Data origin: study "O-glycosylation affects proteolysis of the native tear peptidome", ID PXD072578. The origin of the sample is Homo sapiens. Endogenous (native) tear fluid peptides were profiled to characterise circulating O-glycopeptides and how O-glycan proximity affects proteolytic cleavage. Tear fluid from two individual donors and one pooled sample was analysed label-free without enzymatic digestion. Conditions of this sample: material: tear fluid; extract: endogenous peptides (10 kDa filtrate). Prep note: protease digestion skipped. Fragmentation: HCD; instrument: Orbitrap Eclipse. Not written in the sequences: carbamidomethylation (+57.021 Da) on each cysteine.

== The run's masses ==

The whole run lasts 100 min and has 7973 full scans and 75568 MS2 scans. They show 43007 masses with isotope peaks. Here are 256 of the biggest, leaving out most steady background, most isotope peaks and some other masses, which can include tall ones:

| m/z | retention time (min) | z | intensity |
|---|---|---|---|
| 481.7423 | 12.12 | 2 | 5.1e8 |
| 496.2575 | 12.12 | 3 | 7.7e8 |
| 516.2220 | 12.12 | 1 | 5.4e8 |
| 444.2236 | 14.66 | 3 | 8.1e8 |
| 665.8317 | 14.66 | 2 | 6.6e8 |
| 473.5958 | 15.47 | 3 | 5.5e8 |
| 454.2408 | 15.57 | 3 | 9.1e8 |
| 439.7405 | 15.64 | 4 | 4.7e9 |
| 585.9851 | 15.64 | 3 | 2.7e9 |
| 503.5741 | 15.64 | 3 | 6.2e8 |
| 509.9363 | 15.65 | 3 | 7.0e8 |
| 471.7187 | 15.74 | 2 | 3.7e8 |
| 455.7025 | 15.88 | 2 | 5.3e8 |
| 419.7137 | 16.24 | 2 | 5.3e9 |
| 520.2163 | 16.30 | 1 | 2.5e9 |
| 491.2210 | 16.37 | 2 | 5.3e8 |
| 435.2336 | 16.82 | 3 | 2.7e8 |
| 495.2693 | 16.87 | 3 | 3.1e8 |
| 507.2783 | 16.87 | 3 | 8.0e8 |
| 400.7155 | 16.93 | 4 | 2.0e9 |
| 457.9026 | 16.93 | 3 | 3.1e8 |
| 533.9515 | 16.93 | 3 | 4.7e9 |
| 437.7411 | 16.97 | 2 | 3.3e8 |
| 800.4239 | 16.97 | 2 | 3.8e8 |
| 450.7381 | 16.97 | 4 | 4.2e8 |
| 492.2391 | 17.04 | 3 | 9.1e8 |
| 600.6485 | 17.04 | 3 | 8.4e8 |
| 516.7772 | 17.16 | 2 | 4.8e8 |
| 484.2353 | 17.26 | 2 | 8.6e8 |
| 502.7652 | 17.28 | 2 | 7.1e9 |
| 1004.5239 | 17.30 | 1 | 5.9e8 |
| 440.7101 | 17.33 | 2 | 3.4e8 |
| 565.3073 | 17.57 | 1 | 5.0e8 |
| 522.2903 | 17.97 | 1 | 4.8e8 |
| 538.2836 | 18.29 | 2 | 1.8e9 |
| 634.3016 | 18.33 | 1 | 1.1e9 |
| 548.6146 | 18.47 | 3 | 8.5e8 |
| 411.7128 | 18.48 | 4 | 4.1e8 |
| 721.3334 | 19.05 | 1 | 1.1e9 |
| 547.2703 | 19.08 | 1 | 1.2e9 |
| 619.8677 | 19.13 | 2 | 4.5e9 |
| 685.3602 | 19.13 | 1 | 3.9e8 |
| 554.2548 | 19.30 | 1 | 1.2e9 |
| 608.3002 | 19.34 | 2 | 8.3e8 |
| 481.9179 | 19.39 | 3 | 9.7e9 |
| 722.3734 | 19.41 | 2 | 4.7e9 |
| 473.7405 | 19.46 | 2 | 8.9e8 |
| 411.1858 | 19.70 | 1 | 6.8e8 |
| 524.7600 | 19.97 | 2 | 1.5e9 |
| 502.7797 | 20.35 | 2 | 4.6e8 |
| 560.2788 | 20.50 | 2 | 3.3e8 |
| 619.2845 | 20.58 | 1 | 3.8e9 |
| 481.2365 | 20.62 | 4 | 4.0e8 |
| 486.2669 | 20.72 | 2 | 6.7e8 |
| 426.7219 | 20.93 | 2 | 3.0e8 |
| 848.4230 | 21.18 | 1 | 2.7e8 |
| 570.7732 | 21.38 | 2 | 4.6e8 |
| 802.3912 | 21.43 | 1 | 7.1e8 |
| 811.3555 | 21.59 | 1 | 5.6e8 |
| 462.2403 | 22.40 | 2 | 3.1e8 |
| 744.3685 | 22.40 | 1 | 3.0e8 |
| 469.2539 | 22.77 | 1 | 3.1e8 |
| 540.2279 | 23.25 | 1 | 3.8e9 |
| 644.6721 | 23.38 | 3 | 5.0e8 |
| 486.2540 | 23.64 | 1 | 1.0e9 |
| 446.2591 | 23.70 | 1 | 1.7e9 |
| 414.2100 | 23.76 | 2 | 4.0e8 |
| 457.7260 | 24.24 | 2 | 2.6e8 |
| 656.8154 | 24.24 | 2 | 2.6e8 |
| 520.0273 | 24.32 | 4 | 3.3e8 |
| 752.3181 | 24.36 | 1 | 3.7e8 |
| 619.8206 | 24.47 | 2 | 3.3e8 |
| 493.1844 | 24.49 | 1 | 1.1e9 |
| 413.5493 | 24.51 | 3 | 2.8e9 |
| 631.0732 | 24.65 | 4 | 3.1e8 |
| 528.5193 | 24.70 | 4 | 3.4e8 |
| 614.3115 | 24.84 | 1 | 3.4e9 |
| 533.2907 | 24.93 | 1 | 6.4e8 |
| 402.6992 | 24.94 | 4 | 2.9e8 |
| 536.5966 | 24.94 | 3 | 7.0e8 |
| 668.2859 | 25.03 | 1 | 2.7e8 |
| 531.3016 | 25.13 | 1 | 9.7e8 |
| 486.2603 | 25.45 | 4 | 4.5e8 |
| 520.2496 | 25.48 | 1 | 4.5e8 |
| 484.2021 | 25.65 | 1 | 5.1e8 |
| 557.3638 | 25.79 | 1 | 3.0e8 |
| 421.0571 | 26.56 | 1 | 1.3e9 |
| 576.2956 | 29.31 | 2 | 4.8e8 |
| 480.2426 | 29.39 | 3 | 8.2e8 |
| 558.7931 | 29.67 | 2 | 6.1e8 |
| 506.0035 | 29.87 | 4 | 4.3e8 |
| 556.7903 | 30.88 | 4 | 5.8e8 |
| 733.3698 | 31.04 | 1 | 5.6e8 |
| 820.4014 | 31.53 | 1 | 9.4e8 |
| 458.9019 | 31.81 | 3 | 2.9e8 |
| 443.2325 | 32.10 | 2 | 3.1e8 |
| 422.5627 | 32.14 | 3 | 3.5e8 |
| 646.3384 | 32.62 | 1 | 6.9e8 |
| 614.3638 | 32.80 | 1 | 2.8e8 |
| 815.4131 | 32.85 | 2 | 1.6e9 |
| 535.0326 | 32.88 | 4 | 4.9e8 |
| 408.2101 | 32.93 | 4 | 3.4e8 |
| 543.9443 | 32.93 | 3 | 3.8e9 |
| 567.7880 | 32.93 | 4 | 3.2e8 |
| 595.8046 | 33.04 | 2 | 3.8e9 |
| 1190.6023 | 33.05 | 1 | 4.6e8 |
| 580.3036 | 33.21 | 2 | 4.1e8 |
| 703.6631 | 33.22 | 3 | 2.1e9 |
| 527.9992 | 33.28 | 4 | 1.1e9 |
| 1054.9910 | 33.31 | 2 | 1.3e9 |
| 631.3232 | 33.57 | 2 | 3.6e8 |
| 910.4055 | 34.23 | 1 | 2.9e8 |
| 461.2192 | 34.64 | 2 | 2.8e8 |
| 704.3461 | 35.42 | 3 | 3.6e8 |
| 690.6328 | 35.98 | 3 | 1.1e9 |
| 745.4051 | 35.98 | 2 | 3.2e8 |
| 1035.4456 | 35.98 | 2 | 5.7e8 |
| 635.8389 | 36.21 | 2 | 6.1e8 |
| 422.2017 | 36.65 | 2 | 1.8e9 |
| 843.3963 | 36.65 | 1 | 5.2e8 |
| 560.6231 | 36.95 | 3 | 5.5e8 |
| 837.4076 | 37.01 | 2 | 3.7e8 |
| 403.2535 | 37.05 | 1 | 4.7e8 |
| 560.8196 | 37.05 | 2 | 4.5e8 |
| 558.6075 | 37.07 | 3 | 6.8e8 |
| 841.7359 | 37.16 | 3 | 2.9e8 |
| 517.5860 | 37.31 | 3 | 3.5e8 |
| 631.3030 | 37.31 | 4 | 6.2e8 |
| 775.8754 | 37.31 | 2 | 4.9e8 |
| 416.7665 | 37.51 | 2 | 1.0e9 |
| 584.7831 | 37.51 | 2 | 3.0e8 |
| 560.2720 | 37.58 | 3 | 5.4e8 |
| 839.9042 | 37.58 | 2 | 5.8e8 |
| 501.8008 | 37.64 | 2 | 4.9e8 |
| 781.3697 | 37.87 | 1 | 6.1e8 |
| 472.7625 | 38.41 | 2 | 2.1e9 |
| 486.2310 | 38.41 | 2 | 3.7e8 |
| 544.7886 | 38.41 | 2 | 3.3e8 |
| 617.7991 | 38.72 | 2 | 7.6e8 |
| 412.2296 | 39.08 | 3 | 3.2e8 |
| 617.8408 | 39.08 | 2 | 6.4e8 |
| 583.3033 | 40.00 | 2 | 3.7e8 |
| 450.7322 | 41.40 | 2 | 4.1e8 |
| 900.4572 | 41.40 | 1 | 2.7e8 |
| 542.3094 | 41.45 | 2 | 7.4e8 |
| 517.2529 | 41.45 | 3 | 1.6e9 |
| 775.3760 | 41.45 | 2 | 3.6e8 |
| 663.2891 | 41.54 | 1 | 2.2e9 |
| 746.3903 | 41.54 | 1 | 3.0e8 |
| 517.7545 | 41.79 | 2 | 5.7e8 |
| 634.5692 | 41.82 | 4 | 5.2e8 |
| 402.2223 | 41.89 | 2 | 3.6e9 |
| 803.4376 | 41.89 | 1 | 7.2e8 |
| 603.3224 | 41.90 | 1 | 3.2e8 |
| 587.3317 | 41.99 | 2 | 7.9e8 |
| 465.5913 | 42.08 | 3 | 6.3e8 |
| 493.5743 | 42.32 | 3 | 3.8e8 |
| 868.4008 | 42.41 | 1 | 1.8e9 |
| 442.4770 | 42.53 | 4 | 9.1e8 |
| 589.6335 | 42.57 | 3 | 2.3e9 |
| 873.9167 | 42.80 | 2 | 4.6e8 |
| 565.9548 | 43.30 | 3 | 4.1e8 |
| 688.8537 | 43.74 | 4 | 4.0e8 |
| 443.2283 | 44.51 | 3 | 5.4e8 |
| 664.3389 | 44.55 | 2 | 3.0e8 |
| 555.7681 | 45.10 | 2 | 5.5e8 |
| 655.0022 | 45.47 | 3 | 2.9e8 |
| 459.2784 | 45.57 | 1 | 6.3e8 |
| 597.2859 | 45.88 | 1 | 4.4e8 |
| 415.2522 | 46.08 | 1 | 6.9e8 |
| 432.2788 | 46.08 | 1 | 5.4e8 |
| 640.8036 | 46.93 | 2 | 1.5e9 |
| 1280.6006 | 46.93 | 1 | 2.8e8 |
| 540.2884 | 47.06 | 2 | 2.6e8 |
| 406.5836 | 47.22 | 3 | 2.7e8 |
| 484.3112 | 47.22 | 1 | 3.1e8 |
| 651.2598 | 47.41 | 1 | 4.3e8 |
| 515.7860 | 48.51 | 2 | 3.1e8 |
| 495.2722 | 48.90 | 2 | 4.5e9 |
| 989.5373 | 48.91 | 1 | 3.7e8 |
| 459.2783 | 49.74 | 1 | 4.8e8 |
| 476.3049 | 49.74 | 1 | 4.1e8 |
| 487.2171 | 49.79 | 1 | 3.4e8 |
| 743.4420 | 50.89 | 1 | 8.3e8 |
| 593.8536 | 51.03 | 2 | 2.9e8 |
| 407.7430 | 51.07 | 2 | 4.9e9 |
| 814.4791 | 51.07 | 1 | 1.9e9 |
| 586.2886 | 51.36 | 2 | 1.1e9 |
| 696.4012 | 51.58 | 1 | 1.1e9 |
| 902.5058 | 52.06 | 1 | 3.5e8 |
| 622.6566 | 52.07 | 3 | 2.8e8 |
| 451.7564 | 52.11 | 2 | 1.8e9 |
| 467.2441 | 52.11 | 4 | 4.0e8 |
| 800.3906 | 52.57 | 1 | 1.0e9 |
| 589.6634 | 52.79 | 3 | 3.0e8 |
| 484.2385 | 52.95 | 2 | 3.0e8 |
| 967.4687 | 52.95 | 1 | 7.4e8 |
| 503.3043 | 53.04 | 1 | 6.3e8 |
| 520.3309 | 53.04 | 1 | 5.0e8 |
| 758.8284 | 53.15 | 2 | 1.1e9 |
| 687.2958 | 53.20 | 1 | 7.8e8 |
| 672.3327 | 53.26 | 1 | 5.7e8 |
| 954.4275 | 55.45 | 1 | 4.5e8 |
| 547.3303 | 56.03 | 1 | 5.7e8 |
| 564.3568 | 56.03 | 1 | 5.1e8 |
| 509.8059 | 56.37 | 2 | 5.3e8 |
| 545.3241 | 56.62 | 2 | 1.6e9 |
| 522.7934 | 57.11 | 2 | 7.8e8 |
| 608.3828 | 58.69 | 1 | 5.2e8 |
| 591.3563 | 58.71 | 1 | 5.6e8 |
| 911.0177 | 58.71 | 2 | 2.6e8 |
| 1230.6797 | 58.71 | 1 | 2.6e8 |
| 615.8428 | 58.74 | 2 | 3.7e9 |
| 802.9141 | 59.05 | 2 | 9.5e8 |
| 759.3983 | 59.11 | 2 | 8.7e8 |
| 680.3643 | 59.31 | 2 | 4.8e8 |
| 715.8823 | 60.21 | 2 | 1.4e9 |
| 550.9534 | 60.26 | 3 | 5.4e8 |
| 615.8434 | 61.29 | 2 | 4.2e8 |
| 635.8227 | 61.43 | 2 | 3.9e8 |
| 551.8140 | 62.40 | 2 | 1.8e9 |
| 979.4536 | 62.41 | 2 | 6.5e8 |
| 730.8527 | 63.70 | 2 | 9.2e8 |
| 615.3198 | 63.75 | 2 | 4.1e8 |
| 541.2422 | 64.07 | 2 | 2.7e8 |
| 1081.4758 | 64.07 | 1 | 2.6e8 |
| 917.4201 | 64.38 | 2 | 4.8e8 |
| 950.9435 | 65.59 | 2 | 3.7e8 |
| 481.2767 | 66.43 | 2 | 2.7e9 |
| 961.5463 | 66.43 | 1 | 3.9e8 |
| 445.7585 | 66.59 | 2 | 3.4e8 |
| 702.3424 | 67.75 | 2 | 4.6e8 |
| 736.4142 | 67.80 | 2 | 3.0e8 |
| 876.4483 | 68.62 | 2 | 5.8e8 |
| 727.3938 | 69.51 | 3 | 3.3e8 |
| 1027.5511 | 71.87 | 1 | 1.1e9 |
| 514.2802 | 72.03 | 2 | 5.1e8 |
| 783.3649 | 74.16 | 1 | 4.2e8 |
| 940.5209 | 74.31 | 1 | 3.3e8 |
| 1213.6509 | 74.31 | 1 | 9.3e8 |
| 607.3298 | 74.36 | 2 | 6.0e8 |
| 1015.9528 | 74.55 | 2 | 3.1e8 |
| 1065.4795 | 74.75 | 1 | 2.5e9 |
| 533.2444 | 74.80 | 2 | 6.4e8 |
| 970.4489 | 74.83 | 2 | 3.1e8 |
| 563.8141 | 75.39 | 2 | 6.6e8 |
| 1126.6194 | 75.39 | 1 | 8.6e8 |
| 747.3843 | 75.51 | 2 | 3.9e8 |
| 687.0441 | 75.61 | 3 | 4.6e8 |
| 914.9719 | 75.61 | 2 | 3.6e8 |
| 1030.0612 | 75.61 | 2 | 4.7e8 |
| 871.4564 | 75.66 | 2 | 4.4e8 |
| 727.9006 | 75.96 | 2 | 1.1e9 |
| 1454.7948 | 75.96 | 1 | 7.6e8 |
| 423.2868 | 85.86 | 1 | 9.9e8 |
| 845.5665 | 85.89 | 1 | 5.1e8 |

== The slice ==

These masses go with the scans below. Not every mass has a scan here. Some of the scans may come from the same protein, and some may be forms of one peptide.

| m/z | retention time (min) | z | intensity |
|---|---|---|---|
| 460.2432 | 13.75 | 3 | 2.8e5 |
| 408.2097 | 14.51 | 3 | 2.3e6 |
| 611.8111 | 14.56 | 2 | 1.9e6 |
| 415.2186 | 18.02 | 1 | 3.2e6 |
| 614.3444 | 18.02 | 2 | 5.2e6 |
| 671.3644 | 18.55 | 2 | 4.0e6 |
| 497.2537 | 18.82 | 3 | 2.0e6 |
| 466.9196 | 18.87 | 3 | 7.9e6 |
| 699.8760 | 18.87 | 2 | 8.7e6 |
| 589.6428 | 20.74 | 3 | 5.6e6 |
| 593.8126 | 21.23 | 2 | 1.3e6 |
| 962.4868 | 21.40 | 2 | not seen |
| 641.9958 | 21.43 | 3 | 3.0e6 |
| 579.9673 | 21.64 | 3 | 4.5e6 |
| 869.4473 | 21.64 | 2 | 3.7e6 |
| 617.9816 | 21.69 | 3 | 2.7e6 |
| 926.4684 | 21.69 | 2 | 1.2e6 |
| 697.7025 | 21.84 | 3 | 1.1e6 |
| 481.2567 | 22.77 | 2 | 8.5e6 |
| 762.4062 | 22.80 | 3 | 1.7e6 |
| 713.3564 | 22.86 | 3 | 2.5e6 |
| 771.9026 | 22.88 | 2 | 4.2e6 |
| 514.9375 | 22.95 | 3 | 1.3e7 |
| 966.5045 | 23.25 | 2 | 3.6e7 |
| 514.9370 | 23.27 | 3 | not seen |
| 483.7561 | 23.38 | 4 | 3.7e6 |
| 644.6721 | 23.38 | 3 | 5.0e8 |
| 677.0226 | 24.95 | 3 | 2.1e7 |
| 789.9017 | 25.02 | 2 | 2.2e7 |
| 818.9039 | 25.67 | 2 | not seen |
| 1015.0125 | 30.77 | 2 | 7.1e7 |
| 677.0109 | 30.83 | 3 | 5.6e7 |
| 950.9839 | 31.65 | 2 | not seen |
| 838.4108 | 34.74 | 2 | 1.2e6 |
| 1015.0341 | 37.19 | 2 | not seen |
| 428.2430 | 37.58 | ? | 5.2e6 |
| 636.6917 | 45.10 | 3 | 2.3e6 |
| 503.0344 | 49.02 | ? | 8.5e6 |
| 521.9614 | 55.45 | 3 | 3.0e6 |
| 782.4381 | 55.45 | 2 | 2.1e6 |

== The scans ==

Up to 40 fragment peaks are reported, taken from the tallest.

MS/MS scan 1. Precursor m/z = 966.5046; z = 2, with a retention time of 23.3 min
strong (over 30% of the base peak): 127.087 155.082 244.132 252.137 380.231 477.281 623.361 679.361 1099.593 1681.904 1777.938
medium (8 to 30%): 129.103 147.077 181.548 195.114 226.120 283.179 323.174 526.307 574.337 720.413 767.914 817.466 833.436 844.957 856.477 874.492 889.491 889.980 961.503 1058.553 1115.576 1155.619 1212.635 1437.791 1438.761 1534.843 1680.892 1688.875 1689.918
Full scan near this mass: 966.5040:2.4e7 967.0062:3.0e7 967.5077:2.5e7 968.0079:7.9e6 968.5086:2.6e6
Proposed sequence: GPPPQGGNKPQGPPPPGKPQ
Confidence: 0.99
Peak assignments: 147.077 y1 | 244.132 y2 | 526.307 y5 | 623.361 y6 | 720.413 y7 | 817.466 y8 | 874.492 y9 | 1099.593 y11 | 1680.892 y17 | 1777.938 y18 | 889.491 y18 2+ | 155.082 b2 | 252.137 b3 | 833.436 b9 | 1058.553 b11 | 1115.576 b12 | 1212.635 b13 | 1688.875 b18 | 844.957 b18 2+ | 226.120 y2-H2O | 1438.761 y15-NH3 | 127.087 a2 | 195.114 internal PP | 283.179 internal PGK | 323.174 internal PPQ | 380.231 internal PPGK | 574.337 internal PPPPGK | 1681.904 y17 M+1

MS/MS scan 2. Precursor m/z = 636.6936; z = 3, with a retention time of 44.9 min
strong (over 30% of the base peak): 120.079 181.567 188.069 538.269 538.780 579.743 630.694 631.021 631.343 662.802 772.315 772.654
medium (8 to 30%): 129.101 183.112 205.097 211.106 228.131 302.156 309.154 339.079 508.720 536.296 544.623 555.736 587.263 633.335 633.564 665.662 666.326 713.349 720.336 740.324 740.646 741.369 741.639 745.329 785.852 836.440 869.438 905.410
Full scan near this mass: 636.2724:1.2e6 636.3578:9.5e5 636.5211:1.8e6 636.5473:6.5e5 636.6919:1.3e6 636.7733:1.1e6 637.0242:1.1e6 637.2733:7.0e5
Proposed sequence: no peptide assigned

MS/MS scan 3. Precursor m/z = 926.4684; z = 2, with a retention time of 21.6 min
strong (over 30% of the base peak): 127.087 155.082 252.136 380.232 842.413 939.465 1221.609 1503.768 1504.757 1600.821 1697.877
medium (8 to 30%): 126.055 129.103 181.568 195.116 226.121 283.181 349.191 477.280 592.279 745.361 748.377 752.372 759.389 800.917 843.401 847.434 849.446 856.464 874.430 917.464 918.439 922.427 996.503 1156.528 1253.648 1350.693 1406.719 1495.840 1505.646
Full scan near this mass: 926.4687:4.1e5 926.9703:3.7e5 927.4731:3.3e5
Proposed sequence: GPPPPGKPQGPPPQGDNKS
Confidence: 0.99
Peak assignments: 745.361 y7 | 842.413 y8 | 939.465 y9 | 996.503 y10 | 1221.609 y12 | 1406.719 y14 | 1503.768 y15 | 752.372 y15 2+ | 1600.821 y16 | 800.917 y16 2+ | 1697.877 y17 | 849.446 y17 2+ | 155.082 b2 | 252.136 b3 | 349.191 b4 | 856.464 b9 | 1504.757 b16 | 922.427 y9-NH3 | 127.087 a2 | 917.464 precursor-H2O 2+ | 195.116 internal PP | 226.121 internal PQ | 283.181 internal PGK | 380.232 internal PPGK | 592.279 internal PPPQGD

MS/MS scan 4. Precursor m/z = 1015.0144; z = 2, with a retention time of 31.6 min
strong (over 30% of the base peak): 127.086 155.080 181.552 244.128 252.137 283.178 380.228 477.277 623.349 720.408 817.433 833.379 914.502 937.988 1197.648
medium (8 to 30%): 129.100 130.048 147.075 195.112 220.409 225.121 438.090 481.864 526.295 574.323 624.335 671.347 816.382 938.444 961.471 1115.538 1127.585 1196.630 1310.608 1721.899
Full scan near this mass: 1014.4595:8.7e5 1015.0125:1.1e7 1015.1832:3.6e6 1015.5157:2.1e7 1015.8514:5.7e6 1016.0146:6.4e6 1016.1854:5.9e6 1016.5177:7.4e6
Proposed sequence: GPPPQGGNQPQGPPPPPGKPQ
Confidence: 0.90
Peak assignments: 147.075 y1 | 244.128 y2 | 526.295 y5 | 623.349 y6 | 720.408 y7 | 914.502 y9 | 1196.630 y12 | 937.988 y19 2+ | 155.080 b2 | 252.137 b3 | 833.379 b9 | 1115.538 b12 | 130.048 y1-NH3 | 127.086 a2 | 195.112 internal PP | 380.228 internal PPGK | 477.277 internal PPPGK

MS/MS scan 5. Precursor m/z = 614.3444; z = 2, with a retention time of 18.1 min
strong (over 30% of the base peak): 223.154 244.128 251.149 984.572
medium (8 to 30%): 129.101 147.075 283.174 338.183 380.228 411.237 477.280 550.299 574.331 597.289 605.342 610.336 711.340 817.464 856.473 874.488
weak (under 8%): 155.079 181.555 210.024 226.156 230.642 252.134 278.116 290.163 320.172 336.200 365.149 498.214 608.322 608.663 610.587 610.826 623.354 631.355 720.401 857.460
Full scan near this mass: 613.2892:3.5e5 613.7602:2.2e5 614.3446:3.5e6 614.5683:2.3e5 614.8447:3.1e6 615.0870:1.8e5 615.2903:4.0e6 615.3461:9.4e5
Compared with scan 1, this peptide measures about 704.32 Da lighter. Recurring here: that scan's y1, y2, y6, y7, y8 and y9. Shifted by that mass: scan 1's b18 to 984.572 (b10 here).
Proposed sequence: KPQGPPPPGKPQ
Confidence: 0.99
Peak assignments: 147.075 y1 | 244.128 y2 | 623.354 y6 | 720.401 y7 | 817.464 y8 | 874.488 y9 | 550.299 y11 2+ | 226.156 b2 | 411.237 b4 | 605.342 b6 | 856.473 b9 | 984.572 b10 | 857.460 y9-NH3 | 336.200 b3-H2O | 252.134 internal GPP | 380.228 internal PPGK | 477.280 internal PPPGK

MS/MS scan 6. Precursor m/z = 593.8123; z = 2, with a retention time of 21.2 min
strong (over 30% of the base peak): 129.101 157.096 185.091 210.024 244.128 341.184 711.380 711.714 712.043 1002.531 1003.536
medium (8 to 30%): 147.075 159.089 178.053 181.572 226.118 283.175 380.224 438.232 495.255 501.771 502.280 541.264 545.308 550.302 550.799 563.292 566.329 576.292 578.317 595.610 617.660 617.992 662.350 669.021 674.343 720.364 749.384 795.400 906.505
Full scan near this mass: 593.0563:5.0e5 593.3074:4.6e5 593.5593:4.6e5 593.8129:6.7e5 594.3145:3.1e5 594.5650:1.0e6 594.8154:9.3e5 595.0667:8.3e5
Proposed sequence: SPPGKPQGPPPQ
Confidence: 0.99
Peak assignments: 147.075 y1 | 244.128 y2 | 341.184 y3 | 438.232 y4 | 495.255 y5 | 720.364 y7 | 1002.531 y10 | 501.771 y10 2+ | 550.302 y11 2+ | 185.091 b2 | 749.384 b8 | 226.118 y2-H2O | 157.096 a2 | 283.175 internal PGK | 1003.536 y10 M+1

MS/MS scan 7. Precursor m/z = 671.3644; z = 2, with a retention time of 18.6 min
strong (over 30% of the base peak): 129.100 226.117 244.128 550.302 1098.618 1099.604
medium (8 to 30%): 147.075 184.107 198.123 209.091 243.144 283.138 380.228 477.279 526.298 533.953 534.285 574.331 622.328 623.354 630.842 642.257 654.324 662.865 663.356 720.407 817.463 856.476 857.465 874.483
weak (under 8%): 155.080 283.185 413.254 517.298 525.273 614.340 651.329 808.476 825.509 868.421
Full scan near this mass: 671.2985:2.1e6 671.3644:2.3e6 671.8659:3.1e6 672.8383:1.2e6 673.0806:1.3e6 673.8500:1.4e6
Relative to scan 5, the neutral mass is about 114.04 Da heavier. The peaks in common include scan 5's y1, y2, y6, y7, y8, y9 and y11 2+. Shifted by that mass: that scan's b4 to 525.273 (b5 here), b10 to 1098.618 (b11 here).
Proposed sequence: NKPQGPPPPGKPQ
Confidence: 0.99
Peak assignments: 147.075 y1 | 244.128 y2 | 526.298 y5 | 623.354 y6 | 720.407 y7 | 817.463 y8 | 874.483 y9 | 1099.604 y11 | 550.302 y11 2+ | 614.340 y12 2+ | 243.144 b2 | 525.273 b5 | 622.328 b6 | 1098.618 b11 | 857.465 y9-NH3 | 226.117 b2-NH3 | 662.865 precursor-NH3 2+ | 155.080 internal GP | 283.138 internal PQG | 380.228 internal PPGK | 477.279 internal PPPGK | 574.331 internal PPPPGK

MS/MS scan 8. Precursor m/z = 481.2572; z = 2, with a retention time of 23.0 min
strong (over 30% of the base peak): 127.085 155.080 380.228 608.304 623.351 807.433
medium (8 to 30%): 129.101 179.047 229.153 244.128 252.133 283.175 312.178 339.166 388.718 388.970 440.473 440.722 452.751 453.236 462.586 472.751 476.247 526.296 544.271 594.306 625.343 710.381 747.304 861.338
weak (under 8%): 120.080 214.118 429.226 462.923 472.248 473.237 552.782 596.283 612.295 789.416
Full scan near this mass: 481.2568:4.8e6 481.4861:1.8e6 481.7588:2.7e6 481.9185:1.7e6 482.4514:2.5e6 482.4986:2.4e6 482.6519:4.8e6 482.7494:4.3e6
Proposed sequence: GPPSPPGKPQ
Confidence: 0.98
Peak assignments: 244.128 y2 | 526.296 y5 | 623.351 y6 | 312.178 y6 2+ | 710.381 y7 | 807.433 y8 | 452.751 y9 2+ | 155.080 b2 | 252.133 b3 | 339.166 b4 | 789.416 y8-H2O | 127.085 a2 | 472.248 precursor-H2O 2+ | 472.751 precursor-NH3 2+ | 283.175 internal PGK | 380.228 internal PPGK | 476.247 internal PPSPP

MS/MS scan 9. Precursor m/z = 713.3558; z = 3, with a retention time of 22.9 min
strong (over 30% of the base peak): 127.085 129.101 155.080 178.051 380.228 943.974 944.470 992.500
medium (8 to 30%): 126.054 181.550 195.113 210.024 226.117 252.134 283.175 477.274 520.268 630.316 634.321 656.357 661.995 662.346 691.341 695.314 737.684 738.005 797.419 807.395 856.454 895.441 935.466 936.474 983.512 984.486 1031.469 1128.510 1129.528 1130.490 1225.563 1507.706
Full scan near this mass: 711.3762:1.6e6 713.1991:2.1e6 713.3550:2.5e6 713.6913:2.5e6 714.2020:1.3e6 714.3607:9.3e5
Against scan 3, this peptide measures about 286.12 Da heavier. The peaks in common include scan 3's b2, b3 and b9. Moved by the same mass, divided by the ion's charge: scan 3's y7 to 1031.469 (y10 here), y9 to 1225.563 (y12 here), y12 to 1507.706 (y15 here), y15 2+ to 895.441 (y18 2+ here), y16 2+ to 943.974 (y19 2+ here).
Proposed sequence: GPPPPGKPQGPPPQGDNKSQSA
Confidence: 0.90
Peak assignments: 520.268 y5 | 634.321 y6 | 1031.469 y10 | 1128.510 y11 | 1225.563 y12 | 1507.706 y15 | 895.441 y18 2+ | 943.974 y19 2+ | 992.500 y20 2+ | 661.995 y20 3+ | 155.080 b2 | 252.134 b3 | 856.454 b9 | 935.466 y19-NH3 2+ | 983.512 y20-H2O 2+ | 127.085 a2 | 195.113 internal PP | 226.117 internal PQ | 283.175 internal PGK | 380.228 internal PPGK | 944.470 y19 2+ M+1

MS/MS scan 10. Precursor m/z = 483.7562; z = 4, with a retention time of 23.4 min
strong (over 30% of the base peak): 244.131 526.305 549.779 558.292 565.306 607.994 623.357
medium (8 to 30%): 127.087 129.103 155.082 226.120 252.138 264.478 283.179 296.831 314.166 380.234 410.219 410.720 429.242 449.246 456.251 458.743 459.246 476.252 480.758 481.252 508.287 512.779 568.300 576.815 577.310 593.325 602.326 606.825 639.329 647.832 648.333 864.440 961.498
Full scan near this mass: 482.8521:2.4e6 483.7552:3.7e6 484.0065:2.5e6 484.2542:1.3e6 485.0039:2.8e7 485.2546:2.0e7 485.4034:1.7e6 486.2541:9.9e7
The same neutral mass as scan 1, at another charge and at about the same time. Recurring here: that scan's b2, b3, y2, y5 and y6.
Proposed sequence: GPPPQGGNKPQGPPPPGKPQ
Confidence: 0.90
Peak assignments: 244.131 y2 | 429.242 y4 | 526.305 y5 | 623.357 y6 | 593.325 y18 3+ | 155.082 b2 | 252.138 b3 | 558.292 b12 2+ | 606.825 b13 2+ | 226.120 y2-H2O | 459.246 b5-H2O | 549.779 b12-NH3 2+ | 127.087 a2 | 283.179 internal PGK | 380.234 internal PPGK

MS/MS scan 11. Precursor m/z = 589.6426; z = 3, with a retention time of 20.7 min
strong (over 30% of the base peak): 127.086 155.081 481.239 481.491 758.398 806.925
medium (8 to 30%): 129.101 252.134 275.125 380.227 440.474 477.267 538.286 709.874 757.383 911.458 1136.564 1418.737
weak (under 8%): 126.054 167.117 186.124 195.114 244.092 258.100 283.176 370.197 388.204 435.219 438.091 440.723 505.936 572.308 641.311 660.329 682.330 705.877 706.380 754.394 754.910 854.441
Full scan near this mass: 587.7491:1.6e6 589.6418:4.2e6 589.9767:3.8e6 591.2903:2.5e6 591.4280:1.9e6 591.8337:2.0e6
Proposed sequence: GPPPPGKPQGPPPQGGSKS
Confidence: 0.99
Peak assignments: 435.219 y5 | 660.329 y7 | 757.383 y8 | 854.441 y9 | 911.458 y10 | 1136.564 y12 | 1418.737 y15 | 709.874 y15 2+ | 758.398 y16 2+ | 505.936 y16 3+ | 806.925 y17 2+ | 538.286 y17 3+ | 155.081 b2 | 252.134 b3 | 127.086 a2 | 167.117 internal PP-CO | 186.124 internal GK | 195.114 internal PP | 283.176 internal PGK | 380.227 internal PPGK

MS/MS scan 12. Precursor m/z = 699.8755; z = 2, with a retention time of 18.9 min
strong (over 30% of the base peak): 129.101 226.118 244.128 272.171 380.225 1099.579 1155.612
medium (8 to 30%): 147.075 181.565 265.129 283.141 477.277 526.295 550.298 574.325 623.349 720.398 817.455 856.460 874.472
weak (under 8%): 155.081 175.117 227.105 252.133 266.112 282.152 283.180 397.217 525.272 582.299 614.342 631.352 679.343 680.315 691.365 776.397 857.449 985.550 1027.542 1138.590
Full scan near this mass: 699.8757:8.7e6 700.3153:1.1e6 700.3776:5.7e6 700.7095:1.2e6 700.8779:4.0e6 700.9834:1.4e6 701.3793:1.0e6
Against scan 7, the neutral mass is about 57.02 Da heavier. Recurring here: scan 7's y5, y6, y7, y8, y9, y11, y11 2+ and y12 2+. Shifted by that mass: scan 7's b5 to 582.299 (b6 here), b6 to 679.343 (b7 here).
Proposed sequence: GNKPQGPPPPGKPQ
Confidence: 0.99
Peak assignments: 147.075 y1 | 244.128 y2 | 526.295 y5 | 623.349 y6 | 720.398 y7 | 817.455 y8 | 874.472 y9 | 1099.579 y11 | 550.298 y11 2+ | 614.342 y12 2+ | 397.217 b4 | 525.272 b5 | 582.299 b6 | 679.343 b7 | 776.397 b8 | 1027.542 b11 | 1155.612 b12 | 226.118 y2-H2O | 227.105 y2-NH3 | 857.449 y9-NH3 | 282.152 b3-H2O | 283.141 b3-NH3 | 1138.590 b12-NH3 | 272.171 a3 | 691.365 precursor-NH3 2+ | 155.081 internal GP | 252.133 internal GPP | 380.225 internal PPGK | 477.277 internal PPPGK

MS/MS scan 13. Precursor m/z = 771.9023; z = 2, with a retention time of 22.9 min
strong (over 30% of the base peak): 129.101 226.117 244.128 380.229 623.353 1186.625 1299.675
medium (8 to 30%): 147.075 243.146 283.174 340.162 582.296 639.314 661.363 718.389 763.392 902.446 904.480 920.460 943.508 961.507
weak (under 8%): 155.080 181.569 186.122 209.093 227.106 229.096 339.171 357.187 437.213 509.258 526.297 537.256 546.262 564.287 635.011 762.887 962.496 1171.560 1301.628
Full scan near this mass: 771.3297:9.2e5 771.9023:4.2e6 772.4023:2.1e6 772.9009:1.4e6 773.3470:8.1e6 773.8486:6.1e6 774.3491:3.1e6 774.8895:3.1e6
Compared with scan 8, this peptide measures about 581.29 Da heavier. The peaks in common include that scan's y2, y5 and y6. Moved by the same mass: that scan's b4 to 920.460 (b10 here).
Proposed sequence: GGNKPQGPPSPPGKPQ
Confidence: 0.99
Peak assignments: 147.075 y1 | 244.128 y2 | 526.297 y5 | 623.353 y6 | 904.480 y9 | 961.507 y10 | 1186.625 y12 | 229.096 b3 | 357.187 b4 | 582.296 b6 | 639.314 b7 | 920.460 b10 | 509.258 b11 2+ | 1299.675 b14 | 226.117 y2-H2O | 227.106 y2-NH3 | 943.508 y10-H2O | 339.171 b4-H2O | 340.162 b4-NH3 | 437.213 b5-NH3 | 564.287 b6-H2O | 902.446 b10-H2O | 762.887 precursor-H2O 2+ | 763.392 precursor-NH3 2+ | 155.080 internal GP | 186.122 internal GK | 243.146 internal NK | 283.174 internal PGK | 380.229 internal PPGK

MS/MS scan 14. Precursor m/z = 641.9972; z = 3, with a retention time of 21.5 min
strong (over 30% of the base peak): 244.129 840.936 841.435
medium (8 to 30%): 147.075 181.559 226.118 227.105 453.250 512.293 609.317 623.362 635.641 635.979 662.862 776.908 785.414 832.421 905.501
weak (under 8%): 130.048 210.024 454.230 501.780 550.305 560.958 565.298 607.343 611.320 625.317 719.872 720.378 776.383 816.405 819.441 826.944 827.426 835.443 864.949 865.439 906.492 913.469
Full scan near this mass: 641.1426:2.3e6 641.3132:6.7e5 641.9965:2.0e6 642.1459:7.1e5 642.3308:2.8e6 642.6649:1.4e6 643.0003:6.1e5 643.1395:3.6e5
Proposed sequence: RSPPGKPQGPPPQGGNQPQ
Confidence: 0.99
Peak assignments: 147.075 y1 | 244.129 y2 | 560.958 y17 3+ | 623.362 b6 | 905.501 b9 | 453.250 b9 2+ | 501.780 b10 2+ | 550.305 b11 2+ | 662.862 b13 2+ | 719.872 b15 2+ | 776.908 b16 2+ | 840.936 b17 2+ | 130.048 y1-NH3 | 226.118 y2-H2O | 227.105 y2-NH3 | 832.421 b17-NH3 2+ | 720.378 b15 2+ M+1 | 841.435 b17 2+ M+1

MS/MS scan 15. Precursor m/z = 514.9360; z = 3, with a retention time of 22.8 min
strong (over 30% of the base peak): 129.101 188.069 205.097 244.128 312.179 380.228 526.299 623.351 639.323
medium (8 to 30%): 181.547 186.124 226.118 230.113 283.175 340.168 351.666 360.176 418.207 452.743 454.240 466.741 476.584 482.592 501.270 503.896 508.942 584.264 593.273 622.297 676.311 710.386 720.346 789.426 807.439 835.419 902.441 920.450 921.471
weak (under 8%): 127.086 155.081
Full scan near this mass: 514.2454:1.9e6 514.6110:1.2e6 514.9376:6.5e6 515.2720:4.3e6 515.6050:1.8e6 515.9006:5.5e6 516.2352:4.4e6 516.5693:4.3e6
Same neutral mass as scan 13, at another charge and at about the same time. Recurring here: that scan's b7, b10, y2, y5 and y6.
Proposed sequence: GGNKPQGPPSPPGKPQ
Confidence: 0.90
Peak assignments: 244.128 y2 | 526.299 y5 | 623.351 y6 | 312.179 y6 2+ | 710.386 y7 | 807.439 y8 | 452.743 y9 2+ | 454.240 b5 | 639.323 b7 | 920.450 b10 | 226.118 y2-H2O | 789.426 y8-H2O | 340.168 b4-NH3 | 622.297 b7-NH3 | 360.176 b8-NH3 2+ | 902.441 b10-H2O | 508.942 precursor-H2O 3+ | 127.086 internal GP-CO | 155.081 internal GP | 186.124 internal GK | 283.175 internal PGK | 380.228 internal PPGK

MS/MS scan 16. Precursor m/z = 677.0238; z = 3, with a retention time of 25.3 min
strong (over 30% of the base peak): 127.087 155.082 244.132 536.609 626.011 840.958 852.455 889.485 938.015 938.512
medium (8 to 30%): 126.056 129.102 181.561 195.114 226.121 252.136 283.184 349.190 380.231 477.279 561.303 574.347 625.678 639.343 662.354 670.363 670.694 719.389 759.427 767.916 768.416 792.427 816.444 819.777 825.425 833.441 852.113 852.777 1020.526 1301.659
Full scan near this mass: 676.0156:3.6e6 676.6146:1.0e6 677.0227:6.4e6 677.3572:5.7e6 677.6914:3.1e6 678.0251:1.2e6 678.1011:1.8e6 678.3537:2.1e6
Proposed sequence: GPPPPPGKPQGPPPQGGNKPQ
Confidence: 0.90
Peak assignments: 244.132 y2 | 825.425 y8 | 1301.659 y13 | 792.427 y16 2+ | 840.958 y17 2+ | 889.485 y18 2+ | 938.015 y19 2+ | 155.082 b2 | 252.136 b3 | 349.190 b4 | 226.121 y2-H2O | 127.087 a2 | 195.114 internal PP | 380.231 internal PPGK | 938.512 y19 2+ M+1

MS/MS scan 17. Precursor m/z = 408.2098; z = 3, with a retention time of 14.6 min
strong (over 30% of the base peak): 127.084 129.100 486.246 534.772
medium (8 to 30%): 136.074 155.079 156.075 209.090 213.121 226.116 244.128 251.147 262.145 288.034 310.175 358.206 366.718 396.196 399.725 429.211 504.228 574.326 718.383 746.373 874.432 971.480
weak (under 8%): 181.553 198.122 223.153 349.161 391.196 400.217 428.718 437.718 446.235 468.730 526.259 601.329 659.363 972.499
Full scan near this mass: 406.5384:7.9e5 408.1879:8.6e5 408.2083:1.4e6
Proposed sequence: GPPPQGDKSRSP
Confidence: 0.99
Peak assignments: 446.235 y4 | 574.326 y5 | 746.373 y7 | 874.432 y8 | 437.718 y8 2+ | 971.480 y9 | 486.246 y9 2+ | 534.772 y10 2+ | 155.079 b2 | 429.211 y4-NH3 | 428.718 y8-H2O 2+ | 526.259 y10-NH3 2+ | 127.084 a2 | 198.122 internal PQ-CO | 226.116 internal PQ | 244.128 internal DK

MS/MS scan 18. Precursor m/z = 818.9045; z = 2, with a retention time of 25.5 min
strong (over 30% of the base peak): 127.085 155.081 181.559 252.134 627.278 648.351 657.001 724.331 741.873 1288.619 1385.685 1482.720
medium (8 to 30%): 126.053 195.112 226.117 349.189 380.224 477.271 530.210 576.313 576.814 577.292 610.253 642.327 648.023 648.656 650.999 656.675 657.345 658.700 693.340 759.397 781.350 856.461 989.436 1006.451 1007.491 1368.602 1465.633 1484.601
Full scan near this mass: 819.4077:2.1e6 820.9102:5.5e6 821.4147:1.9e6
Against scan 3, this peptide measures about 215.13 Da lighter. Recurring here: that scan's b2, b3, b4 and b9. Shifted by that mass, divided by the ion's charge: scan 3's y8 to 627.278 (y6 here), y9 to 724.331 (y7 here), y15 to 1288.619 (y13 here), y16 to 1385.685 (y14 here), y16 2+ to 693.340 (y14 2+ here).
Proposed sequence: GPPPPGKPQGPPPQGDN
Confidence: 0.99
Peak assignments: 530.210 y5 | 627.278 y6 | 724.331 y7 | 781.350 y8 | 1006.451 y10 | 1288.619 y13 | 1385.685 y14 | 693.340 y14 2+ | 1482.720 y15 | 741.873 y15 2+ | 155.081 b2 | 252.134 b3 | 349.189 b4 | 856.461 b9 | 610.253 y6-NH3 | 989.436 y10-NH3 | 127.085 a2 | 195.112 internal PP | 226.117 internal PQ

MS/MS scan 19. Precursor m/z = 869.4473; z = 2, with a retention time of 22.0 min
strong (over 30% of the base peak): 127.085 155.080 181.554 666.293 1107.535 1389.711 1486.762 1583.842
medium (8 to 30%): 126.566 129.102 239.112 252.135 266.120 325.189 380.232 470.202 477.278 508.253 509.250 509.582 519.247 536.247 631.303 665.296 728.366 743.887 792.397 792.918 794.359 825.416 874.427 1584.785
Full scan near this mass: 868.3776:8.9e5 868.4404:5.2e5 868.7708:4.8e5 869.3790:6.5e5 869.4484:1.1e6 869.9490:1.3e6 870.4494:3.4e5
Proposed sequence: GPPPPGKPQGPPPQGDKS
Confidence: 0.90
Peak assignments: 631.303 y6 | 728.366 y7 | 825.416 y8 | 1107.535 y11 | 1486.762 y15 | 743.887 y15 2+ | 1583.842 y16 | 792.397 y16 2+ | 155.080 b2 | 252.135 b3 | 1389.711 b15 | 127.085 a2 | 477.278 internal PPPGK

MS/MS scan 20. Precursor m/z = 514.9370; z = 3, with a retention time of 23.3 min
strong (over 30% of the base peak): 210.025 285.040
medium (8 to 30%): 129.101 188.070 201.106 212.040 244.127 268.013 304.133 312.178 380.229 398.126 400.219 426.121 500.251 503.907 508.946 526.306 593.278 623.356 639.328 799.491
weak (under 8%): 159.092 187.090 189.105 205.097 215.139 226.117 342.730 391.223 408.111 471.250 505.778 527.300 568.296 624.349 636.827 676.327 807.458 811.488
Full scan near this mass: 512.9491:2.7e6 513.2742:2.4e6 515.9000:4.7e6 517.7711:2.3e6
Same neutral mass as scan 13, in a different charge state and at about the same time. Shared peaks include scan 13's b7, y2, y5 and y6.
Proposed sequence: GGNKPQGPPSPPGKPQ
Confidence: 0.90
Peak assignments: 244.127 y2 | 526.306 y5 | 623.356 y6 | 312.178 y6 2+ | 807.458 y8 | 639.328 b7 | 500.251 b11-H2O 2+ | 508.946 precursor-H2O 3+

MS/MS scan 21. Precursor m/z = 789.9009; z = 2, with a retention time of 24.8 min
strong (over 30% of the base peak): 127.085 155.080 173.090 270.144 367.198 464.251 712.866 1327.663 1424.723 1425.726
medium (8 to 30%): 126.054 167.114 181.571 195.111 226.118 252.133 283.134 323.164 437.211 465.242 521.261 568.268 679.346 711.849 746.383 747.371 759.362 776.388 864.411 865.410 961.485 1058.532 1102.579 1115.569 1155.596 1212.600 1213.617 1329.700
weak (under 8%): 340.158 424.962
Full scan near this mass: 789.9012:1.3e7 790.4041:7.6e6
Against scan 1, the neutral mass is about 353.21 Da lighter. Recurring here: scan 1's b2, b3, b11 and b12. Moved by the same mass: that scan's y7 to 367.198 (y4 here), y8 to 464.251 (y5 here), y11 to 746.383 (y8 here), y17 to 1327.663 (y14 here), y18 to 1424.723 (y15 here).
Proposed sequence: GPPPQGGNKPQGPPPPG
Confidence: 0.99
Peak assignments: 173.090 y2 | 270.144 y3 | 367.198 y4 | 464.251 y5 | 746.383 y8 | 1102.579 y12 | 1327.663 y14 | 1424.723 y15 | 712.866 y15 2+ | 155.080 b2 | 252.133 b3 | 1058.532 b11 | 1115.569 b12 | 1212.600 b13 | 1213.617 y13-NH3 | 521.261 b11-NH3 2+ | 127.085 a2 | 195.111 internal PP | 226.118 internal PQ | 340.158 internal PQGG | 437.211 internal PPQGG | 1425.726 y15 M+1

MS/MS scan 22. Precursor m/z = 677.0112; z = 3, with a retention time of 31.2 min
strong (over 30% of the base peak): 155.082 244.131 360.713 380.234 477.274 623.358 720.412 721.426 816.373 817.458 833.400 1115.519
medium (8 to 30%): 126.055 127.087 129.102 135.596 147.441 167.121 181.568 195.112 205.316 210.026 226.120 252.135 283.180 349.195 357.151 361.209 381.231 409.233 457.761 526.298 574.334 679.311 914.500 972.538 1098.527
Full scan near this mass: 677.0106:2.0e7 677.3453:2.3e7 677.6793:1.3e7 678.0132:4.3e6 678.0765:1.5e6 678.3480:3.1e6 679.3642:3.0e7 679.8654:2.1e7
The same neutral mass as scan 4, at another charge and at about the same time. Recurring here: that scan's b2, b3, b12, y2, y5, y6, y7 and y9.
Proposed sequence: GPPPQGGNQPQGPPPPPGKPQ
Confidence: 0.90
Peak assignments: 244.131 y2 | 526.298 y5 | 623.358 y6 | 720.412 y7 | 817.458 y8 | 409.233 y8 2+ | 914.500 y9 | 457.761 y9 2+ | 155.082 b2 | 252.135 b3 | 833.400 b9 | 1115.519 b12 | 226.120 y2-H2O | 816.373 b9-NH3 | 127.087 a2 | 195.112 internal PP | 357.151 internal QGGN | 380.234 internal PPGK | 574.334 internal PPPPGK

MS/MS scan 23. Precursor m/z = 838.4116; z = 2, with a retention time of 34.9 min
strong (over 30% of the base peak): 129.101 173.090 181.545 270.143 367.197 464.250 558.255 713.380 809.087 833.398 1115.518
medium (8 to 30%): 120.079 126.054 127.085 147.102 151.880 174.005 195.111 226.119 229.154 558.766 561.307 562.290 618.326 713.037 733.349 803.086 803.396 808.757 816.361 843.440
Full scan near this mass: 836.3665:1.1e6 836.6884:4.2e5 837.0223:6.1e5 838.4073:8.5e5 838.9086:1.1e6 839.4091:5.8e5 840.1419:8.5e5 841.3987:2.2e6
Relative to scan 22, the neutral mass is about 353.20 Da lighter. Recurring here: scan 22's b9 and b12. Shifted by that mass: scan 22's y5 to 173.090 (y2 here), y8 to 464.250 (y5 here), y9 to 561.307 (y6 here).
Proposed sequence: GPPPQGGNQPQGPPPPPG
Confidence: 0.90
Peak assignments: 173.090 y2 | 270.143 y3 | 367.197 y4 | 464.250 y5 | 561.307 y6 | 618.326 y7 | 843.440 y9 | 833.398 b9 | 1115.518 b12 | 816.361 b9-NH3 | 127.085 a2 | 195.111 internal PP | 226.119 internal PQ

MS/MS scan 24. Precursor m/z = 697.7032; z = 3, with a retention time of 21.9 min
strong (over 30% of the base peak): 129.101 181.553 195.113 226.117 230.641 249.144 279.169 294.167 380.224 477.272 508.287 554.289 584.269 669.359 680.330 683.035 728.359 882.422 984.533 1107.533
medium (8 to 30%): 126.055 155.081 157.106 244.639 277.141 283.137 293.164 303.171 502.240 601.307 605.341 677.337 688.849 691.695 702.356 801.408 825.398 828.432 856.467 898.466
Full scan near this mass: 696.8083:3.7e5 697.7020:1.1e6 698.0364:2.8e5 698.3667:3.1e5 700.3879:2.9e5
Compared with scan 19, the neutral mass is about 353.21 Da heavier. The peaks in common include that scan's y7, y8 and y11. Shifted by that mass: that scan's b2 to 508.287 (b5 here), b3 to 605.341 (b6 here).
Proposed sequence: KPQGPPPPGKPQGPPPQGDKS
Confidence: 0.90
Peak assignments: 728.359 y7 | 825.398 y8 | 882.422 y9 | 1107.533 y11 | 508.287 b5 | 605.341 b6 | 303.171 b6 2+ | 856.467 b9 | 294.167 b6-H2O 2+ | 984.533 b20-H2O 2+ | 691.695 precursor-H2O 3+ | 283.137 internal PQG

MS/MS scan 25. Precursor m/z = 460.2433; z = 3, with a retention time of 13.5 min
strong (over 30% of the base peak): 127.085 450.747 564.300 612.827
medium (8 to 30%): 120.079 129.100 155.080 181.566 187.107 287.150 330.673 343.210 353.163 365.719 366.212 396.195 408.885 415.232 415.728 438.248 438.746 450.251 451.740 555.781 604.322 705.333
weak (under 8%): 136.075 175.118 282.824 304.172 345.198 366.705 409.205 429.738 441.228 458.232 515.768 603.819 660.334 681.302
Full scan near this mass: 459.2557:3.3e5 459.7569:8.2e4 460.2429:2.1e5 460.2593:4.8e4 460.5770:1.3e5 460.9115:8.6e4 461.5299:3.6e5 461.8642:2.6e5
Against scan 17, this peptide measures about 156.10 Da heavier. Shared peaks include that scan's b2. Shifted by that mass, divided by the ion's charge: that scan's y8 2+ to 515.768 (y9 2+ here), y9 2+ to 564.300 (y10 2+ here), y10 2+ to 612.827 (y11 2+ here).
Proposed sequence: GPPPQGDKSRSPR
Confidence: 0.99
Peak assignments: 175.118 y1 | 365.719 y6 2+ | 451.740 y8 2+ | 515.768 y9 2+ | 564.300 y10 2+ | 612.827 y11 2+ | 408.885 y11 3+ | 155.080 b2 | 555.781 y10-NH3 2+ | 603.819 y11-H2O 2+ | 604.322 y11-NH3 2+ | 127.085 a2

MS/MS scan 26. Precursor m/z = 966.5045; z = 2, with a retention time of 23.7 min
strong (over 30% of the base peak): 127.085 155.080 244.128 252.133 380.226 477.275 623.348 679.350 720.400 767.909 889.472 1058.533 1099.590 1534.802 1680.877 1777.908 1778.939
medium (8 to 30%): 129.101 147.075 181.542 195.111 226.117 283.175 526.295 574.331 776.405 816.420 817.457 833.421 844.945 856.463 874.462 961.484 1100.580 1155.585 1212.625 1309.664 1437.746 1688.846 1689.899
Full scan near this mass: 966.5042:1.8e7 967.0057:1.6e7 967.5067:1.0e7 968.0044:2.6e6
Same precursor as scan 1 and at about the same time. Recurring here: scan 1's y5, y6, y7, y8, y11, y17, y18 and y18 2+.
Proposed sequence: GPPPQGGNKPQGPPPPGKPQ
Confidence: 0.99
Peak assignments: 147.075 y1 | 244.128 y2 | 526.295 y5 | 623.348 y6 | 720.400 y7 | 817.457 y8 | 874.462 y9 | 1099.590 y11 | 1680.877 y17 | 1777.908 y18 | 889.472 y18 2+ | 155.080 b2 | 252.133 b3 | 833.421 b9 | 1058.533 b11 | 1212.625 b13 | 1309.664 b14 | 844.945 b18 2+ | 226.117 y2-H2O | 127.085 a2 | 195.111 internal PP | 283.175 internal PGK | 380.226 internal PPGK | 574.331 internal PPPPGK

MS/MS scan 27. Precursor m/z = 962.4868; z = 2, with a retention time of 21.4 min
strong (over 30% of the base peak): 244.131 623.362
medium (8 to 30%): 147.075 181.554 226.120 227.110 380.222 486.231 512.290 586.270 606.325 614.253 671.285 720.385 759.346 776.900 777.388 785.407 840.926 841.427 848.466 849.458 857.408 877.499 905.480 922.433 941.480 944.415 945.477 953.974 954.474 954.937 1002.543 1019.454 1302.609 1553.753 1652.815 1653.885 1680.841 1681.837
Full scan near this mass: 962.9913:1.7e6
Same neutral mass as scan 14, in a different charge state and at about the same time. The peaks in common include that scan's b6, b9, b16 2+, b17 2+, y1 and y2.
Proposed sequence: RSPPGKPQGPPPQGGNQPQ
Confidence: 0.85
Peak assignments: 147.075 y1 | 244.131 y2 | 486.231 y4 | 922.433 y9 | 623.362 b6 | 848.466 b8 | 905.480 b9 | 1002.543 b10 | 776.900 b16 2+ | 1680.841 b17 | 840.926 b17 2+ | 226.120 y2-H2O | 227.110 b2-NH3 | 606.325 b6-NH3 | 877.499 a9 | 953.974 precursor-NH3 2+ | 841.427 b17 2+ M+1 | 954.474 precursor-NH3 2+ M+1 | 1681.837 b17 M+1

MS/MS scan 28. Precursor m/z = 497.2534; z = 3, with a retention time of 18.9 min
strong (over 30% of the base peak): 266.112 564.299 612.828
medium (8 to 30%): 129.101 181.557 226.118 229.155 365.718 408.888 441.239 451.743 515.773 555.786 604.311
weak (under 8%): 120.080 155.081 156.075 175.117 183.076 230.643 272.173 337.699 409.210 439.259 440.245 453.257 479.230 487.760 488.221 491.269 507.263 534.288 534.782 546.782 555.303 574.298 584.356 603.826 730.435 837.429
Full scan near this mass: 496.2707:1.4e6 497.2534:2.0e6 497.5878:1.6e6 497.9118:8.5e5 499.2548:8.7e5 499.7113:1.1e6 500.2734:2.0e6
Compared with scan 25, this peptide measures about 111.03 Da heavier. The peaks in common include that scan's y1, y6 2+, y8 2+, y9 2+, y10 2+, y11 2+ and y11 3+. Shifted by that mass: that scan's b2 to 266.112 (b3 here).
Proposed sequence: [Gln->pyro-Glu]-QGPPPQGDKSRSPR
Confidence: 0.99
Peak assignments: 175.117 y1 | 272.173 y2 | 730.435 y6 | 365.718 y6 2+ | 451.743 y8 2+ | 515.773 y9 2+ | 564.299 y10 2+ | 612.828 y11 2+ | 408.888 y11 3+ | 441.239 y12 3+ | 266.112 b3 | 488.221 b10 2+ | 507.263 y9-NH3 2+ | 555.303 y10-H2O 2+ | 555.786 y10-NH3 2+ | 603.826 y11-H2O 2+ | 604.311 y11-NH3 2+ | 479.230 b10-H2O 2+ | 155.081 internal GP | 226.118 internal PQ

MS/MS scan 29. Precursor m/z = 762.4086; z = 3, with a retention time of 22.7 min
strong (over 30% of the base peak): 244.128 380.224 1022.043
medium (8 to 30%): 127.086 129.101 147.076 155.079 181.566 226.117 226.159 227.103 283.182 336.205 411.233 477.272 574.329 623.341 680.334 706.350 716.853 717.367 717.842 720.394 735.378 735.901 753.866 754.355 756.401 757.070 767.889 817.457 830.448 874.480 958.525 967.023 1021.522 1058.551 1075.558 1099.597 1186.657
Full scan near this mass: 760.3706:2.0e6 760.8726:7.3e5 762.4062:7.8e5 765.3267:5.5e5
Relative to scan 1, this peptide measures about 353.21 Da heavier. Recurring here: scan 1's y1, y2, y8, y9 and y11.
Proposed sequence: KPQGPPPQGGNKPQGPPPPGKPQ
Confidence: 0.99
Peak assignments: 147.076 y1 | 244.128 y2 | 623.341 y6 | 720.394 y7 | 817.457 y8 | 874.480 y9 | 1099.597 y11 | 226.159 b2 | 411.233 b4 | 830.448 b8 | 1058.551 b11 | 226.117 y2-H2O | 227.103 y2-NH3 | 1022.043 y21-NH3 2+ | 336.205 b3-H2O | 756.401 precursor-H2O 3+ | 127.086 internal GP-CO | 155.079 internal GP | 380.224 internal PPGK | 574.329 internal PPPPGK

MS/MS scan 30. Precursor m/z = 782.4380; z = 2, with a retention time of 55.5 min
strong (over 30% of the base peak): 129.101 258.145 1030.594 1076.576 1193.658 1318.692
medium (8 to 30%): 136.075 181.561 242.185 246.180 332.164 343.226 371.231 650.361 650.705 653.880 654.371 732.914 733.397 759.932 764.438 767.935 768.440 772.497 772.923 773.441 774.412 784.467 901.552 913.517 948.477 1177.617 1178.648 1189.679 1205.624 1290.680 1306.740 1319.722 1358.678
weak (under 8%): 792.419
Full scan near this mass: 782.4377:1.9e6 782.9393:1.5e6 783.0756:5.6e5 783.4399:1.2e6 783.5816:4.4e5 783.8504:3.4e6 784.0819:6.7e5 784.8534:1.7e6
Proposed sequence: SGLIYEETRGVLKV
Confidence: 0.99
Peak assignments: 246.180 y2 | 772.497 y7 | 901.552 y8 | 1030.594 y9 | 1193.658 y10 | 1306.740 y11 | 653.880 y11 2+ | 258.145 b3 | 371.231 b4 | 1205.624 b11 | 1318.692 b12 | 773.441 precursor-H2O 2+ | 136.075 immonium Y

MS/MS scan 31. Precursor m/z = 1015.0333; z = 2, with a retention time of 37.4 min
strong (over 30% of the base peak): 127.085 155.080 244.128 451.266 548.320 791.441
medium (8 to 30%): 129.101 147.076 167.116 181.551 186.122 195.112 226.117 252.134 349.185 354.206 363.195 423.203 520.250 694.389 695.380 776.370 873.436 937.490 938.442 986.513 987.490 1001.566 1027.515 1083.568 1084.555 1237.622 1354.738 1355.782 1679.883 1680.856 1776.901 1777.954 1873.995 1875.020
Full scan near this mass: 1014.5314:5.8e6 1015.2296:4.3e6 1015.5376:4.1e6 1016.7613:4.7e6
Same neutral mass as scan 16, in a different charge state, but 12 min later. Recurring here: scan 16's b2, b3, b4 and y2.
Proposed sequence: GPPPPPGKPQGPPPQGGNKPQ
Confidence: 0.90
Peak assignments: 147.076 y1 | 244.128 y2 | 1680.856 y17 | 1777.954 y18 | 1875.020 y19 | 986.513 y20 2+ | 155.080 b2 | 252.134 b3 | 349.185 b4 | 226.117 y2-H2O | 127.085 a2

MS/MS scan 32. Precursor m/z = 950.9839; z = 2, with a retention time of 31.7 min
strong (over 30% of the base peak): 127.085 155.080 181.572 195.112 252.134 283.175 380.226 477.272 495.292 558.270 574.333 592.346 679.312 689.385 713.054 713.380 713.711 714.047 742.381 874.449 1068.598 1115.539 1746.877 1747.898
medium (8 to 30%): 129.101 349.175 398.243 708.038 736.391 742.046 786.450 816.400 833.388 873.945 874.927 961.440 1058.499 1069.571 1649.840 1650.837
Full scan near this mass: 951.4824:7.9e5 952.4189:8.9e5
Against scan 22, this peptide measures about 128.06 Da lighter. Recurring here: scan 22's b2, b3, b9 and b12. Moved by the same mass: scan 22's y5 to 398.243 (y4 here), y6 to 495.292 (y5 here), y7 to 592.346 (y6 here), y8 to 689.385 (y7 here), y9 to 786.450 (y8 here).
Proposed sequence: GPPPQGGNQPQGPPPPPGKP
Confidence: 0.90
Peak assignments: 398.243 y4 | 495.292 y5 | 592.346 y6 | 689.385 y7 | 786.450 y8 | 1068.598 y11 | 1649.840 y17 | 1746.877 y18 | 873.945 y18 2+ | 155.080 b2 | 252.134 b3 | 833.388 b9 | 1058.499 b11 | 1115.539 b12 | 283.175 y3-H2O | 380.226 y4-H2O | 127.085 a2 | 195.112 internal PP | 574.333 internal PPPPGK | 874.449 y18 2+ M+1 | 1650.837 y17 M+1

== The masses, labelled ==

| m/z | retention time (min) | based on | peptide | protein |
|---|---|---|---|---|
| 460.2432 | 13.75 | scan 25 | GPPPQGDKSRSPR | PRB2 (or a close relative) |
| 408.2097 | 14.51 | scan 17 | GPPPQGDKSRSP | PRB2 (or a close relative) |
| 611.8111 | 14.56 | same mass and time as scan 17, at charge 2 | GPPPQGDKSRSP | PRB2 (or a close relative) |
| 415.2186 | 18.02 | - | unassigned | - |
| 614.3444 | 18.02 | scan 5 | KPQGPPPPGKPQ | PRB2 (or a close relative) |
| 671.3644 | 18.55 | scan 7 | NKPQGPPPPGKPQ | PRB2 (or a close relative) |
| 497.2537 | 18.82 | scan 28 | [Gln->pyro-Glu]-QGPPPQGDKSRSPR | PRB2 (or a close relative) |
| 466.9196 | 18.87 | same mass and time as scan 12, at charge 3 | GNKPQGPPPPGKPQ | PRB2 (or a close relative) |
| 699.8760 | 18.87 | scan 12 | GNKPQGPPPPGKPQ | PRB2 (or a close relative) |
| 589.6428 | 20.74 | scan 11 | GPPPPGKPQGPPPQGGSKS | PRB2 |
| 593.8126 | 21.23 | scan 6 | SPPGKPQGPPPQ | PRB2 (or a close relative) |
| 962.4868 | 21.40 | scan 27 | RSPPGKPQGPPPQGGNQPQ | PRB2 (or a close relative) |
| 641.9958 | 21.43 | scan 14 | RSPPGKPQGPPPQGGNQPQ | PRB2 (or a close relative) |
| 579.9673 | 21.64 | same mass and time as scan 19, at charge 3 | GPPPPGKPQGPPPQGDKS | PRB2 (or a close relative) |
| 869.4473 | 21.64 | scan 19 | GPPPPGKPQGPPPQGDKS | PRB2 (or a close relative) |
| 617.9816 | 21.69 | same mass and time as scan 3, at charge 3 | GPPPPGKPQGPPPQGDNKS | PRB2 |
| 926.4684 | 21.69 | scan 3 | GPPPPGKPQGPPPQGDNKS | PRB2 |
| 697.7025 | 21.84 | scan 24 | KPQGPPPPGKPQGPPPQGDKS | PRB2 (or a close relative) |
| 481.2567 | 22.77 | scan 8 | GPPSPPGKPQ | PRB2 |
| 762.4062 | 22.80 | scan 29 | KPQGPPPQGGNKPQGPPPPGKPQ | PRB2 (or a close relative) |
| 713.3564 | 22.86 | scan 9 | GPPPPGKPQGPPPQGDNKSQSA | PRB2 |
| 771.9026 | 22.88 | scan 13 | GGNKPQGPPSPPGKPQ | PRB2 |
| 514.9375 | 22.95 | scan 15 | GGNKPQGPPSPPGKPQ | PRB2 |
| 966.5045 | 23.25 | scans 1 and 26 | GPPPQGGNKPQGPPPPGKPQ | PRB2 (or a close relative) |
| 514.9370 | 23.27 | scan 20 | GGNKPQGPPSPPGKPQ | PRB2 |
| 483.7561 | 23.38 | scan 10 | GPPPQGGNKPQGPPPPGKPQ | PRB2 (or a close relative) |
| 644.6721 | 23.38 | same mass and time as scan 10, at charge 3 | GPPPQGGNKPQGPPPPGKPQ | PRB2 (or a close relative) |
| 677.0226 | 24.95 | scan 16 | GPPPPPGKPQGPPPQGGNKPQ | PRB2 (or a close relative) |
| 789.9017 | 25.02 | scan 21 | GPPPQGGNKPQGPPPPG | PRB2 (or a close relative) |
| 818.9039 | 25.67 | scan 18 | GPPPPGKPQGPPPQGDN | PRB2 |
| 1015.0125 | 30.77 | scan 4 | GPPPQGGNQPQGPPPPPGKPQ | PRB2 (or a close relative) |
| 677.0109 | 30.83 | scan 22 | GPPPQGGNQPQGPPPPPGKPQ | PRB2 (or a close relative) |
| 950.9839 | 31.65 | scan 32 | GPPPQGGNQPQGPPPPPGKP | PRB2 (or a close relative) |
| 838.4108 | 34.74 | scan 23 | GPPPQGGNQPQGPPPPPG | PRB2 (or a close relative) |
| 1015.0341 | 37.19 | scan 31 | GPPPPPGKPQGPPPQGGNKPQ | PRB2 (or a close relative) |
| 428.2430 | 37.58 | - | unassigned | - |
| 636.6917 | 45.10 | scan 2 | unassigned | - |
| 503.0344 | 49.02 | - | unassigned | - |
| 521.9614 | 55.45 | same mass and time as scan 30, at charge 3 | SGLIYEETRGVLKV | H4C1 |
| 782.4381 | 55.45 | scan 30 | SGLIYEETRGVLKV | H4C1 |

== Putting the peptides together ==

- Scans 1, 3, 4, 5, 6, 7, 8, 9, 10, 11, 12, 13, 14, 15, 16, 17, 18, 19, 20, 21, 22, 23, 24, 25, 26, 27, 28, 29, 31 and 32: 23 peptides of Basic salivary proline-rich protein 2 (PRB2, P02812). These scans cover residues 43-130, 152-170, 214-235 and 276-294 of its 416 residues. 17 of the peptides could also come from a close relative.